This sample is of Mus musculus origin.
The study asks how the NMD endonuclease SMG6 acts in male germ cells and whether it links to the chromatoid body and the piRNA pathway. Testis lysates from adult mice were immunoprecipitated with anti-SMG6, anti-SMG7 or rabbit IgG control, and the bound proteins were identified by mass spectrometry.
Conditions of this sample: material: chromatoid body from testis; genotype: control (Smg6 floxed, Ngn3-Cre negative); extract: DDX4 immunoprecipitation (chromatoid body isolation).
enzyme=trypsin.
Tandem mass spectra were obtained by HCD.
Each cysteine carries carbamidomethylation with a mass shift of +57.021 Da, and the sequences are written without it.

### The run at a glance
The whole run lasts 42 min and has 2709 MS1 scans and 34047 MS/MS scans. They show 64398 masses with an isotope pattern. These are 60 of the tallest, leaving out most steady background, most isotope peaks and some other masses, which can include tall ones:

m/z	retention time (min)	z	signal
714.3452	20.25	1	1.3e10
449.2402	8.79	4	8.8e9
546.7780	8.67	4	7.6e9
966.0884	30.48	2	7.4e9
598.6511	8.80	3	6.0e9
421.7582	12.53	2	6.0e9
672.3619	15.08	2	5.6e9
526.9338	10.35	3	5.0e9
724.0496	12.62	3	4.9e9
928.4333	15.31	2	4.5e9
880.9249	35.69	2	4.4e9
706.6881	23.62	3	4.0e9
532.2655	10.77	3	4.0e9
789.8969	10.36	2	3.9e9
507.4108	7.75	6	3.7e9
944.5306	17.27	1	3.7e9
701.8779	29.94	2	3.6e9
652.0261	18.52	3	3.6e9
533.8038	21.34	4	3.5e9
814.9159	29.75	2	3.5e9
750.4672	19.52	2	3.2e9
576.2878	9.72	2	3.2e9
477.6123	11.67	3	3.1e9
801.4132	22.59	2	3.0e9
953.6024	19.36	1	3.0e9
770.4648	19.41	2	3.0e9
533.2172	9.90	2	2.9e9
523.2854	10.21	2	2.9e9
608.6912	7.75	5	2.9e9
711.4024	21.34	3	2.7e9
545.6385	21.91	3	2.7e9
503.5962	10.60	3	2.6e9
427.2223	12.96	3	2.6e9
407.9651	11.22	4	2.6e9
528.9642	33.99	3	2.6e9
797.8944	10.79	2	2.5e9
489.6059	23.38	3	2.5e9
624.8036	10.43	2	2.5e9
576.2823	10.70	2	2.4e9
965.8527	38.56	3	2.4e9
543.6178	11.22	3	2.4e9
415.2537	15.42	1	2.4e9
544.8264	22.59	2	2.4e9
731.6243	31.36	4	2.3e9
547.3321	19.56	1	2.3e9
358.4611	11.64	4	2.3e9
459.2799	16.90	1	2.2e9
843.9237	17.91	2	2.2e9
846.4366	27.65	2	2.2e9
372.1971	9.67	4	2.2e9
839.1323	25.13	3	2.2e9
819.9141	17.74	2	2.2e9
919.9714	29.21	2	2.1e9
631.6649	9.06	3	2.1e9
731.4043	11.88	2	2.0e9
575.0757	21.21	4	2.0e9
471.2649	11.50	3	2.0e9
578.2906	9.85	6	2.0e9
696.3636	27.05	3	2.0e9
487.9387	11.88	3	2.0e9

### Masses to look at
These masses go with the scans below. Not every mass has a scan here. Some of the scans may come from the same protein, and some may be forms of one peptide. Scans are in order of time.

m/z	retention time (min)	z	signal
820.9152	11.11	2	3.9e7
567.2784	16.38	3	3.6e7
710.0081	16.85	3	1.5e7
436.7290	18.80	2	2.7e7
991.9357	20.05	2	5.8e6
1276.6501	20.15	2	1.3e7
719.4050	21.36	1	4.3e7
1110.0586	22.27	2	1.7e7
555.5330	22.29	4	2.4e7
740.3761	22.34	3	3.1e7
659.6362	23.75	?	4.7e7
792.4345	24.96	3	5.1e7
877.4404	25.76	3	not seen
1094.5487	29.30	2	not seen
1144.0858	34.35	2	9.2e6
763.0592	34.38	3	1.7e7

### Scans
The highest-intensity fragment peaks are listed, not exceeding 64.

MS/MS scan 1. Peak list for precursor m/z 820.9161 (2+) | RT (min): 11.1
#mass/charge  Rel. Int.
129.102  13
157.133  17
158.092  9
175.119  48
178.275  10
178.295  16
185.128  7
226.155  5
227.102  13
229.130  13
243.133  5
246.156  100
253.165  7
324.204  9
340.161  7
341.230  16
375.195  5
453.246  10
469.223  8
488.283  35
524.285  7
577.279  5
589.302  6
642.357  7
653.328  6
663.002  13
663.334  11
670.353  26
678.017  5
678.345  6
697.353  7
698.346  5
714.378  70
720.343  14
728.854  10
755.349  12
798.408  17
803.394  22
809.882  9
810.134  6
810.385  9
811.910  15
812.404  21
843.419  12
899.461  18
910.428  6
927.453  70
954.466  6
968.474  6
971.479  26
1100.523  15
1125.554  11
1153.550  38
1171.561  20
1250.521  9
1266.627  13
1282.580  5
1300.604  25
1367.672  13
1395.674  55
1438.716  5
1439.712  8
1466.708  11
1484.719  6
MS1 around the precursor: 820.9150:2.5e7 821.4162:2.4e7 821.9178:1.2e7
Peptide call: ALREAEQEPELEAR (high, 99%)
Source protein: Intraflagellar transport protein 140 homolog (Ift140, E9PY46)
Ion assignments:
| m/z | ion |
|---|---|
| 157.13 | a2 |
| 158.09 | y1-NH3 |
| 175.12 | y1 |
| 185.13 | b2 |
| 227.10 | EP internal |
| 229.13 | y2-NH3 |
| 243.13 | EL internal |
| 246.16 | y2 |
| 324.20 | b3-NH3 |
| 341.23 | b3 |
| 375.20 | y3 |
| 453.25 | b4-NH3 |
| 488.28 | y4 |
| 524.29 | b5-NH3 |
| 577.28 | b10^2+ |
| 642.36 | a6 |
| 653.33 | b6-NH3 |
| 670.35 | b6 |
| 697.35 | y6-NH3 |
| 698.35 | b12^2+ |
| 714.38 | y6 |
| 720.34 | y12-NH3^2+ |
| 728.85 | y12^2+ |
| 798.41 | b7 |
| 811.91 | parent-H2O^2+ |
| 812.40 | parent-NH3^2+ |
| 843.42 | y7 |
| 899.46 | a8 |
| 910.43 | b8-NH3 |
| 927.45 | b8 |
| 971.48 | y8 |
| 1100.52 | y9 |
| 1125.55 | a10 |
| 1153.55 | b10 |
| 1171.56 | y10 |
| 1266.63 | b11 |
| 1282.58 | y11-H2O |
| 1300.60 | y11 |
| 1367.67 | a12 |
| 1395.67 | b12 |
| 1438.72 | a13 |
| 1439.71 | a13 isotope |
| 1466.71 | b13 |

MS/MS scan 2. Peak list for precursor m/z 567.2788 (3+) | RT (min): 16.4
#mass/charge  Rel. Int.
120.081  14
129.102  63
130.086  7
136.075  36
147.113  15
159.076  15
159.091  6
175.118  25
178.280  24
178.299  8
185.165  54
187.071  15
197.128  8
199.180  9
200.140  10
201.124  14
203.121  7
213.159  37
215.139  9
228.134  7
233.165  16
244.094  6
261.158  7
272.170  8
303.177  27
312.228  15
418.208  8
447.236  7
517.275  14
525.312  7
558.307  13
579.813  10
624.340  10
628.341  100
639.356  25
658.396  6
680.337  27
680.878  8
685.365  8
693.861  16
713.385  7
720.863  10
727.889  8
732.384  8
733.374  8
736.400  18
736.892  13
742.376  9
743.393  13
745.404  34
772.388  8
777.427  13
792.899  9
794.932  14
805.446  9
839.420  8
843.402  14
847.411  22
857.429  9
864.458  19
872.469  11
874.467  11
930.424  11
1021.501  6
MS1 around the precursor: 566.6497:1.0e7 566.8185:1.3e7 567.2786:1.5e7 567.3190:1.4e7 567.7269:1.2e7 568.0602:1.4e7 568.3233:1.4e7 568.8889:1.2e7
Peptide call: RLPSANMSYYVDQR (high, 99%)
Source protein: Intraflagellar transport protein 140 homolog (Ift140, E9PY46)
Ion assignments:
| m/z | ion |
|---|---|
| 136.08 | imm Y |
| 175.12 | y1 |
| 303.18 | y2 |
| 418.21 | y3 |
| 517.28 | y4 |
| 525.31 | b5 |
| 639.36 | b6 |
| 680.34 | y5 |
| 839.42 | b8-H2O |
| 843.40 | y6 |
| 857.43 | b8 |
| 930.42 | y7 |

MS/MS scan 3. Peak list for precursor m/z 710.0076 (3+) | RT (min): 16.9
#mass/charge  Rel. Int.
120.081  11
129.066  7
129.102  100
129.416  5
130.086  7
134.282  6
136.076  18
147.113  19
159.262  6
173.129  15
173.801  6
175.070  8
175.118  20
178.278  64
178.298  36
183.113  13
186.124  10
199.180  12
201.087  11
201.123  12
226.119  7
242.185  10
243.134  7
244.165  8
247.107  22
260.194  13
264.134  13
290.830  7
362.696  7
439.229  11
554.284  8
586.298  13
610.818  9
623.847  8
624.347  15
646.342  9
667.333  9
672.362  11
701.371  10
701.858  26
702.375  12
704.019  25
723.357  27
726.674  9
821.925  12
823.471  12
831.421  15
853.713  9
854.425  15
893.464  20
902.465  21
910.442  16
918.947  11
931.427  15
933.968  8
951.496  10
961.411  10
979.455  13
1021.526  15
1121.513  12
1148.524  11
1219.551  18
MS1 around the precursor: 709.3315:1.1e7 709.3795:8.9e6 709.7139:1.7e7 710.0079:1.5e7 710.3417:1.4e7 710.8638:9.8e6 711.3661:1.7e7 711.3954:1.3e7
Peptide call: QYESQDEVKQAVHFYTR (high, 99%)
Source protein: Intraflagellar transport protein 140 homolog (Ift140, E9PY46)
Ion assignments:
| m/z | ion |
|---|---|
| 120.08 | imm F |
| 136.08 | imm Y |
| 175.12 | y1 |
| 264.13 | a2 |
| 439.23 | y3 |
| 586.30 | y4 |
| 723.36 | y5 |
| 854.43 | y14^2+ |
| 893.46 | y7 |
| 910.44 | y15-NH3^2+ |
| 918.95 | y15^2+ |
| 1021.53 | y8 |

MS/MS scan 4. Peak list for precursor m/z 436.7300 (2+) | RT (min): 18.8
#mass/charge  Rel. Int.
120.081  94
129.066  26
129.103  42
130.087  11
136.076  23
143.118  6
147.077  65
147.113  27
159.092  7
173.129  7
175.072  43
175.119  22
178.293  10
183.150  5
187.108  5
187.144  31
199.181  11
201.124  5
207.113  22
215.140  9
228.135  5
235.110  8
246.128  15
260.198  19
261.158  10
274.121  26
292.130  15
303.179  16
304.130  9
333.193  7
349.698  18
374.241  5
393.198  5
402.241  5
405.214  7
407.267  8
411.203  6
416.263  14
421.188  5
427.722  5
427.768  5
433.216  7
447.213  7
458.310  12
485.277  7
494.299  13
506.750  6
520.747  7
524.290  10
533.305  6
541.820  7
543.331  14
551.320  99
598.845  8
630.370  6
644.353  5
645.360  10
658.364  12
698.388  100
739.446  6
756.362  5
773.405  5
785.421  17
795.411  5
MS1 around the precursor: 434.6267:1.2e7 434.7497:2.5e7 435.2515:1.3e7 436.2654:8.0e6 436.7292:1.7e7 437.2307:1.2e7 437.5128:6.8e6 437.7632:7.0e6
Peptide call: SSFGSFLK (high, 99%)
Source protein: Intraflagellar transport protein 140 homolog (Ift140, E9PY46)
Ion assignments:
| m/z | ion |
|---|---|
| 120.08 | imm F |
| 129.10 | y1-H2O |
| 130.09 | y1-NH3 |
| 147.08 | a2 |
| 147.11 | y1 |
| 175.07 | b2 |
| 207.11 | SF-CO internal |
| 235.11 | SF internal |
| 260.20 | y2 |
| 274.12 | SFG-H2O internal |
| 292.13 | SFG internal |
| 304.13 | b3-H2O |
| 349.70 | y6^2+ |
| 405.21 | GSFL internal |
| 407.27 | y3 |
| 427.72 | parent-H2O^2+ |
| 494.30 | y4 |
| 533.31 | y5-H2O |
| 551.32 | y5 |
| 698.39 | y6 |
| 785.42 | y7 |

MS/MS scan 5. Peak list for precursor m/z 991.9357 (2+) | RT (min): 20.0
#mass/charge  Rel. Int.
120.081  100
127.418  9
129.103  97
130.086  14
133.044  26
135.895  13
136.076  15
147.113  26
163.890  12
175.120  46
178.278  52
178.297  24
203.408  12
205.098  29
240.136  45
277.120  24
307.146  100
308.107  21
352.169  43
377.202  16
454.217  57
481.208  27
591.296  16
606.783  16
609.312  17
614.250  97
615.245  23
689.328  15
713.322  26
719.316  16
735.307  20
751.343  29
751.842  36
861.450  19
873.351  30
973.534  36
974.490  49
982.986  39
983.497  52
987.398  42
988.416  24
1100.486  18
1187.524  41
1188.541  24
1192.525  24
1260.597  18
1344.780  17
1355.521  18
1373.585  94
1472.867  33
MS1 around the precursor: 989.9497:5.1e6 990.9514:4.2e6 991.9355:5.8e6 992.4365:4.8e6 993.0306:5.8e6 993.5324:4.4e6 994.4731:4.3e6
Peptide call: FGFEKGESINCVCFCK via the M+1 peak (high, 99%)
Source protein: Intraflagellar transport protein 140 homolog (Ift140, E9PY46)
Ion assignments:
| m/z | ion |
|---|---|
| 120.08 | imm F |
| 129.10 | y1-H2O |
| 130.09 | y1-NH3 |
| 133.04 | imm C(cam) |
| 147.11 | y1 |
| 205.10 | b2 |
| 277.12 | FE internal |
| 307.15 | y2 |
| 352.17 | b3 |
| 454.22 | y3 |
| 481.21 | b4 |
| 591.30 | b5-H2O |
| 609.31 | b5 |
| 614.25 | y4 |
| 713.32 | y5 |
| 751.34 | y12^2+ |
| 751.84 | y12^2+ isotope |
| 873.35 | y6 |
| 987.40 | y7 |
| 1100.49 | y8 |
| 1187.52 | y9 |
| 1373.59 | y11 |

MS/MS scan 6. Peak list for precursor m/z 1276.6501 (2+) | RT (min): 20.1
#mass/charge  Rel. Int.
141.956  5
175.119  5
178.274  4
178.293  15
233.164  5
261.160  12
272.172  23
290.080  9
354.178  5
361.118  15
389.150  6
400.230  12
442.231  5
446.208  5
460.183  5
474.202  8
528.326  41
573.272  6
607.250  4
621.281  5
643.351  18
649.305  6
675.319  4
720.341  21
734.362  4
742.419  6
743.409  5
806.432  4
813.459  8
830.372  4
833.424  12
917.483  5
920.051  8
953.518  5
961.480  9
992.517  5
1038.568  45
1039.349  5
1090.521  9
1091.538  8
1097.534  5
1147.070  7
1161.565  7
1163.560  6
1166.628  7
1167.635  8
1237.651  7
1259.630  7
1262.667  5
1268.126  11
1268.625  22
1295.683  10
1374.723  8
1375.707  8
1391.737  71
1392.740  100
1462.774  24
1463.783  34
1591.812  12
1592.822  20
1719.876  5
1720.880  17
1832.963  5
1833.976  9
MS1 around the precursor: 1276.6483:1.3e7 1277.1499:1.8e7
Peptide call: LFVCEALQEAPGAQPQAVDKQPR (high, 99%)
Source protein: Intraflagellar transport protein 140 homolog (Ift140, E9PY46)
Ion assignments:
| m/z | ion |
|---|---|
| 175.12 | y1 |
| 233.16 | a2 |
| 261.16 | b2 |
| 272.17 | y2 |
| 290.08 | CE internal |
| 354.18 | QPQ internal |
| 361.12 | CEA internal |
| 389.15 | VCE internal |
| 400.23 | y3 |
| 442.23 | EALQ internal |
| 460.18 | VCEA internal |
| 474.20 | CEAL internal |
| 528.33 | y4 |
| 643.35 | y5 |
| 649.31 | b5 |
| 720.34 | b6 |
| 742.42 | y6 |
| 813.46 | y7 |
| 833.42 | b7 |
| 961.48 | b8 |
| 1038.57 | y9 |
| 1090.52 | b9 |
| 1161.57 | b10 |
| 1166.63 | y10 |
| 1167.64 | y10 isotope |
| 1268.13 | parent-NH3^2+ |
| 1268.63 | parent-NH3^2+ isotope |
| 1374.72 | y13-NH3 |
| 1391.74 | y13 |
| 1392.74 | y13 isotope |
| 1462.77 | y14 |
| 1463.78 | y14 isotope |
| 1591.81 | y15 |
| 1592.82 | y15 isotope |
| 1719.88 | y16 |
| 1832.96 | y17 |
| 1833.98 | y17 isotope |

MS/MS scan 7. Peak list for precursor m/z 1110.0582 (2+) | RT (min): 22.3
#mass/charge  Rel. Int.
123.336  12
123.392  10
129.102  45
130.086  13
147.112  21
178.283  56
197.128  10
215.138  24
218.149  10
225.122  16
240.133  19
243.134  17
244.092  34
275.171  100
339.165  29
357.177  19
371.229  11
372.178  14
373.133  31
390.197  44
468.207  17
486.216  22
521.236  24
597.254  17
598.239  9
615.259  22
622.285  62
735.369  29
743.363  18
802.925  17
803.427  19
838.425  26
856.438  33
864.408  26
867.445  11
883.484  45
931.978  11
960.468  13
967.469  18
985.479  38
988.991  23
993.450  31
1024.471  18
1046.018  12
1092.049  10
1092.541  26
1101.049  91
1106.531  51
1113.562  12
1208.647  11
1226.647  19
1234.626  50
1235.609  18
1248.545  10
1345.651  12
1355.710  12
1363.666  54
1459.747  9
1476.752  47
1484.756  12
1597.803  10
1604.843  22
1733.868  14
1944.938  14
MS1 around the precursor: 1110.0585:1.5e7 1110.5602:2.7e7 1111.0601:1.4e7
Peptide call: ELNEEKLEKLEEITMDGAK (high, 99%)
Source protein: Nucleolar protein 56 (Nop56, Q9D6Z1)
Ion assignments:
| m/z | ion |
|---|---|
| 129.10 | y1-H2O |
| 130.09 | y1-NH3 |
| 147.11 | y1 |
| 215.14 | a2 |
| 218.15 | y2 |
| 225.12 | b2-H2O |
| 243.13 | b2 |
| 244.09 | NE internal |
| 275.17 | y3 |
| 339.17 | b3-H2O |
| 357.18 | b3 |
| 371.23 | EKL internal |
| 373.13 | NEE internal |
| 390.20 | y4 |
| 468.21 | b4-H2O |
| 486.22 | b4 |
| 521.24 | y5 |
| 597.25 | b5-H2O |
| 598.24 | b5-NH3 |
| 615.26 | b5 |
| 622.29 | y6 |
| 735.37 | y7 |
| 743.36 | b6 |
| 802.93 | y14^2+ |
| 803.43 | y14^2+ isotope |
| 838.43 | b7-H2O |
| 856.44 | b7 |
| 864.41 | y8 |
| 867.45 | y15^2+ |
| 931.98 | y16^2+ |
| 967.47 | b8-H2O |
| 985.48 | b8 |
| 988.99 | y17^2+ |
| 993.45 | y9 |
| 1101.05 | parent-H2O^2+ |
| 1106.53 | y10 |
| 1113.56 | b9 |
| 1208.65 | b10-H2O |
| 1226.65 | b10 |
| 1234.63 | y11 |
| 1345.65 | y12-H2O |
| 1355.71 | b11 |
| 1363.67 | y12 |
| 1459.75 | y13-NH3 |
| 1476.75 | y13 |
| 1484.76 | b12 |
| 1597.80 | b13 |
| 1604.84 | y14 |
| 1733.87 | y15 |
| 1944.94 | b16 |

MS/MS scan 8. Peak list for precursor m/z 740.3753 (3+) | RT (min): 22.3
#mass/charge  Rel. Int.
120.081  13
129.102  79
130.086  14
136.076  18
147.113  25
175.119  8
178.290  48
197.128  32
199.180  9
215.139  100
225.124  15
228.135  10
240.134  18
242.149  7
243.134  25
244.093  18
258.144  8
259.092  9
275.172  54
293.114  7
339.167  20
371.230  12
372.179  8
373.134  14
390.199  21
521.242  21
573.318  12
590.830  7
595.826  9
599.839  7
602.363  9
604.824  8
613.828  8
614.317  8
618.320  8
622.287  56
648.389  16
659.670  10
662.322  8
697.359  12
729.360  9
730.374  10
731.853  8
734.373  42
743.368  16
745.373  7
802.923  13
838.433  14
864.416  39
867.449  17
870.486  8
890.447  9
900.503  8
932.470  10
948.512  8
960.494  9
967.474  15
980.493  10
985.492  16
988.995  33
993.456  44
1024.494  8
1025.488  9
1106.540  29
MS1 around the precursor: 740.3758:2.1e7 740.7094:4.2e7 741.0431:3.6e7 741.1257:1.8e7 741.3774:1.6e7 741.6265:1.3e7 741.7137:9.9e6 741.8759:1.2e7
Same neutral mass as scan 7, in a different charge state and at about the same time. Shared peaks include scan 7's y5, y6, y8, y9, y10, y14^2+, y15^2+ and y17^2+.
Peptide call: ELNEEKLEKLEEITMDGAK (high, 99%)
Source protein: Nucleolar protein 56 (Nop56, Q9D6Z1)
Ion assignments:
| m/z | ion |
|---|---|
| 129.10 | y1-H2O |
| 130.09 | y1-NH3 |
| 147.11 | y1 |
| 215.14 | a2 |
| 225.12 | b2-H2O |
| 228.14 | LN internal |
| 243.13 | b2 |
| 244.09 | NE internal |
| 258.14 | y3-NH3 |
| 259.09 | EE internal |
| 275.17 | y3 |
| 339.17 | b3-H2O |
| 371.23 | EKL internal |
| 372.18 | b6^2+ |
| 373.13 | NEE internal |
| 390.20 | y4 |
| 521.24 | y5 |
| 604.82 | b10-H2O^2+ |
| 613.83 | b10^2+ |
| 622.29 | y6 |
| 659.67 | y17^3+ |
| 697.36 | y18^3+ |
| 730.37 | y13-NH3^2+ |
| 734.37 | parent-H2O^3+ |
| 743.37 | b6 |
| 802.92 | y14^2+ |
| 838.43 | b7-H2O |
| 864.42 | y8 |
| 867.45 | y15^2+ |
| 967.47 | b8-H2O |
| 980.49 | y17-NH3^2+ |
| 985.49 | b8 |
| 989.00 | y17^2+ |
| 993.46 | y9 |
| 1106.54 | y10 |

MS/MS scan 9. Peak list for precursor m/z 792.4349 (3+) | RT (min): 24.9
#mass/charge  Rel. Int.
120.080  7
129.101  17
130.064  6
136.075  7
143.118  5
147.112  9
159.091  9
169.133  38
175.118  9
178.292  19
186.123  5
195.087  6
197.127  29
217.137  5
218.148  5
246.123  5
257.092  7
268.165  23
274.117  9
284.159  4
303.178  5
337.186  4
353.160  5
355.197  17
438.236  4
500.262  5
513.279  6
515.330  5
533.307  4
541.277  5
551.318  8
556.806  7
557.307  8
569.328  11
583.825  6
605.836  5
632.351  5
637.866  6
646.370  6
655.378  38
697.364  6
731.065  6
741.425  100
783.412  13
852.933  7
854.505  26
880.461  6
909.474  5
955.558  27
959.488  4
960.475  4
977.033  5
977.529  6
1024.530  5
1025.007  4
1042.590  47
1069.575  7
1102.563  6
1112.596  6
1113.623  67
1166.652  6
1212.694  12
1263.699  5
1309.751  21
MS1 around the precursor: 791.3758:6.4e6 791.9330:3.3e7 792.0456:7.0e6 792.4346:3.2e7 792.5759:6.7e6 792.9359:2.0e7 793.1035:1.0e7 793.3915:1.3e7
Peptide call: ALTHCIFRLPPPGEDLVQLAK (fairly high, 90%)
Source protein: Intraflagellar transport protein 140 homolog (Ift140, E9PY46)
Ion assignments:
| m/z | ion |
|---|---|
| 120.08 | imm F |
| 129.10 | y1-H2O |
| 147.11 | y1 |
| 218.15 | y2 |
| 268.17 | b3-H2O |
| 500.26 | b8^2+ |
| 556.81 | b9^2+ |
| 557.31 | b9^2+ isotope |
| 583.83 | y11^2+ |
| 632.35 | y12^2+ |
| 731.07 | y19^3+ |
| 852.93 | b15^2+ |
| 909.47 | b16^2+ |
| 977.03 | y17^2+ |
| 977.53 | y17^2+ isotope |
| 1069.58 | y10 |
| 1112.60 | b9 |
| 1166.65 | y11 |
| 1263.70 | y12 |
Likely co-fragmented peptide: WSPVASTLPELVQR, 2+, precursor 791.93. Ions: y1 175.12, b2 274.12, y2 303.18, y4 515.33, b5 541.28, y6 741.43, y7 854.51, y8 955.56, y9 1042.59, y10 1113.62, y11 1212.69, y12 1309.75

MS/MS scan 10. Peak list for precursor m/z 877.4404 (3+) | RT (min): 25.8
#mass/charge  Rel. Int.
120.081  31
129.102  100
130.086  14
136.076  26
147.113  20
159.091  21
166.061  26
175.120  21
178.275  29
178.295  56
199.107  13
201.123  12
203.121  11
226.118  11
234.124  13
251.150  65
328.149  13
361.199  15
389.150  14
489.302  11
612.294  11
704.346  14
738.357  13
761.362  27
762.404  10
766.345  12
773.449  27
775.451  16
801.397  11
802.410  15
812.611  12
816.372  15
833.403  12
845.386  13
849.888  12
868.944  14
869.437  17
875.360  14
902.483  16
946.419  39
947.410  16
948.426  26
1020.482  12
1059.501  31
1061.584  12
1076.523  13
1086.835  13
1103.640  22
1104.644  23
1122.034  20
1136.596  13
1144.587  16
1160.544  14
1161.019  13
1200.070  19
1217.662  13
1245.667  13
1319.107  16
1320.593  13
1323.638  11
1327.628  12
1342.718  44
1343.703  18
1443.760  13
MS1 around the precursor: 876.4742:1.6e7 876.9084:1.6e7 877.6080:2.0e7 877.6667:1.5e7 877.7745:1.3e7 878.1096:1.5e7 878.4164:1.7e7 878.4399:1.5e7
Peptide call: GAEGKDMWALQTPTELEGNITQIK (fairly high, 90%)
Source protein: Intraflagellar transport protein 140 homolog (Ift140, E9PY46)
Ion assignments:
| m/z | ion |
|---|---|
| 129.10 | y1-H2O |
| 130.09 | y1-NH3 |
| 147.11 | y1 |
| 159.09 | imm W |
| 328.15 | PTE internal |
| 489.30 | y4 |
| 773.45 | y7 |
| 875.36 | b8 |
| 902.48 | y8 |
| 946.42 | b9 |
| 1059.50 | b10 |
| 1122.03 | b21^2+ |
| 1245.67 | y11 |
| 1342.72 | y12 |
| 1443.76 | y13 |

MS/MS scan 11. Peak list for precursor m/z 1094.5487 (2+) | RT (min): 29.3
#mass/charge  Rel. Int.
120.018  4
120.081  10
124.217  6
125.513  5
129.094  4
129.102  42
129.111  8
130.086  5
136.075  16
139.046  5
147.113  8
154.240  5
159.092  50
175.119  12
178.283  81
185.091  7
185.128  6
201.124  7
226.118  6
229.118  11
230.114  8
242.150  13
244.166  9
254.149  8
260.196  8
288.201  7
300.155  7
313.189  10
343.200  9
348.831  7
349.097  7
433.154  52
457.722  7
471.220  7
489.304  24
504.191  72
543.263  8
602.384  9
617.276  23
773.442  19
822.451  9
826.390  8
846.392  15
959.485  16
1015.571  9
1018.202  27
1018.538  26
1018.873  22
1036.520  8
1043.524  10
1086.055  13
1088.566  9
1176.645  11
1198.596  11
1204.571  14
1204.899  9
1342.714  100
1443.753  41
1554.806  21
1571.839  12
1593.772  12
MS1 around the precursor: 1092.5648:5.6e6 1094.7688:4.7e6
Relative to scan 10, the neutral mass is about 442.22 Da lighter. The peaks in common include scan 10's y1, y4, y7, y12 and y13. Moved by the same mass: scan 10's b8 to 433.15 (b3 here), b9 to 504.19 (b4 here), b10 to 617.28 (b5 here).
Peptide call: DMWALQTPTELEGNITQIK (high, 99%)
Source protein: Intraflagellar transport protein 140 homolog (Ift140, E9PY46)
Ion assignments:
| m/z | ion |
|---|---|
| 129.10 | y1-H2O |
| 130.09 | y1-NH3 |
| 147.11 | y1 |
| 159.09 | imm W |
| 185.13 | AL internal |
| 230.11 | QT internal |
| 242.15 | LQ internal |
| 260.20 | y2 |
| 300.16 | TPT internal |
| 313.19 | ALQ internal |
| 343.20 | LQT internal |
| 433.15 | b3 |
| 489.30 | y4 |
| 504.19 | b4 |
| 602.38 | y5 |
| 617.28 | b5 |
| 773.44 | y7 |
| 846.39 | b7 |
| 1015.57 | y9 |
| 1086.06 | parent-NH3^2+ |
| 1342.71 | y12 |
| 1443.75 | y13 |
| 1554.81 | y14-NH3 |
| 1571.84 | y14 |

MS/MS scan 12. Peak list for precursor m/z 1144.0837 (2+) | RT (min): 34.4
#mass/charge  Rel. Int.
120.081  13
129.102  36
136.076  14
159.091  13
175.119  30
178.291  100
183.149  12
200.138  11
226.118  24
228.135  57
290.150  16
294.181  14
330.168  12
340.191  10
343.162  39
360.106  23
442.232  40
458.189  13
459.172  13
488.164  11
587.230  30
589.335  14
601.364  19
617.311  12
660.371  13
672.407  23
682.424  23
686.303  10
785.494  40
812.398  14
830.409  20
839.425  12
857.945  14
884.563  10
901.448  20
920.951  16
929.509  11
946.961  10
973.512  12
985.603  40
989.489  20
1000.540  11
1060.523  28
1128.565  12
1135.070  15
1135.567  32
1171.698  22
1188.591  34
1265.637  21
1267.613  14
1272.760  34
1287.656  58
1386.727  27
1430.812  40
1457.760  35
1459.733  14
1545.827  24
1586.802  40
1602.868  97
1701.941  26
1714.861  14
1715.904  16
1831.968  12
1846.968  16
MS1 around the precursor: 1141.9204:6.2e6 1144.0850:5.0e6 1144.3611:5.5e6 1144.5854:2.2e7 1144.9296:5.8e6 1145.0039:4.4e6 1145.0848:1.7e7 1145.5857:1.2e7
Peptide call: NLDVMKEAVVQAEEAAAEITR (high, 99%)
Source protein: Nucleolar protein 56 (Nop56, Q9D6Z1)
Ion assignments:
| m/z | ion |
|---|---|
| 175.12 | y1 |
| 200.14 | a2 |
| 228.14 | b2 |
| 343.16 | b3 |
| 442.23 | b4 |
| 458.19 | QAEE internal |
| 589.34 | y5 |
| 660.37 | y6 |
| 812.40 | b7-H2O |
| 830.41 | b7 |
| 857.95 | y16^2+ |
| 901.45 | b8 |
| 989.49 | y9 |
| 1060.52 | y10 |
| 1135.07 | parent-H2O^2+ |
| 1135.57 | parent-NH3^2+ |
| 1188.59 | y11 |
| 1287.66 | y12 |
| 1386.73 | y13 |
| 1457.76 | y14 |
| 1586.80 | y15 |

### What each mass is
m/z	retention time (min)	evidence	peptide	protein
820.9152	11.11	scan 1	ALREAEQEPELEAR	Ift140
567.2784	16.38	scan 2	RLPSANMSYYVDQR	Ift140
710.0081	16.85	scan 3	QYESQDEVKQAVHFYTR	Ift140
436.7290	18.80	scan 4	SSFGSFLK	Ift140
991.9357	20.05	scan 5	FGFEKGESINCVCFCK via the M+1 peak	Ift140
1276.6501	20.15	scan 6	LFVCEALQEAPGAQPQAVDKQPR	Ift140
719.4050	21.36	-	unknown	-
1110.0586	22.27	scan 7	ELNEEKLEKLEEITMDGAK	Nop56
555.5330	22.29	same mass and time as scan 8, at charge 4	ELNEEKLEKLEEITMDGAK	Nop56
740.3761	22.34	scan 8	ELNEEKLEKLEEITMDGAK	Nop56
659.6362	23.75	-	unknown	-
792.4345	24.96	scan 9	ALTHCIFRLPPPGEDLVQLAK	Ift140
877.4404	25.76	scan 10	GAEGKDMWALQTPTELEGNITQIK	Ift140
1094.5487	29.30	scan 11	DMWALQTPTELEGNITQIK	Ift140
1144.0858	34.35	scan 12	NLDVMKEAVVQAEEAAAEITR	Nop56
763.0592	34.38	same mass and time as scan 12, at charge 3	NLDVMKEAVVQAEEAAAEITR	Nop56

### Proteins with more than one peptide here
- Scans 1, 2, 3, 4, 5, 6, 9, 10 and 11: 9 peptides of Intraflagellar transport protein 140 homolog (Ift140, E9PY46). These scans cover residues 151-171, 189-196, 319-334, 362-385, 660-682, 836-849, 1020-1036 and 1406-1419 of its 1464 residues.
- Scans 7, 8 and 12: 2 peptides of Nucleolar protein 56 (Nop56, Q9D6Z1). These scans cover residues 222-240 and 417-437 of its 580 residues.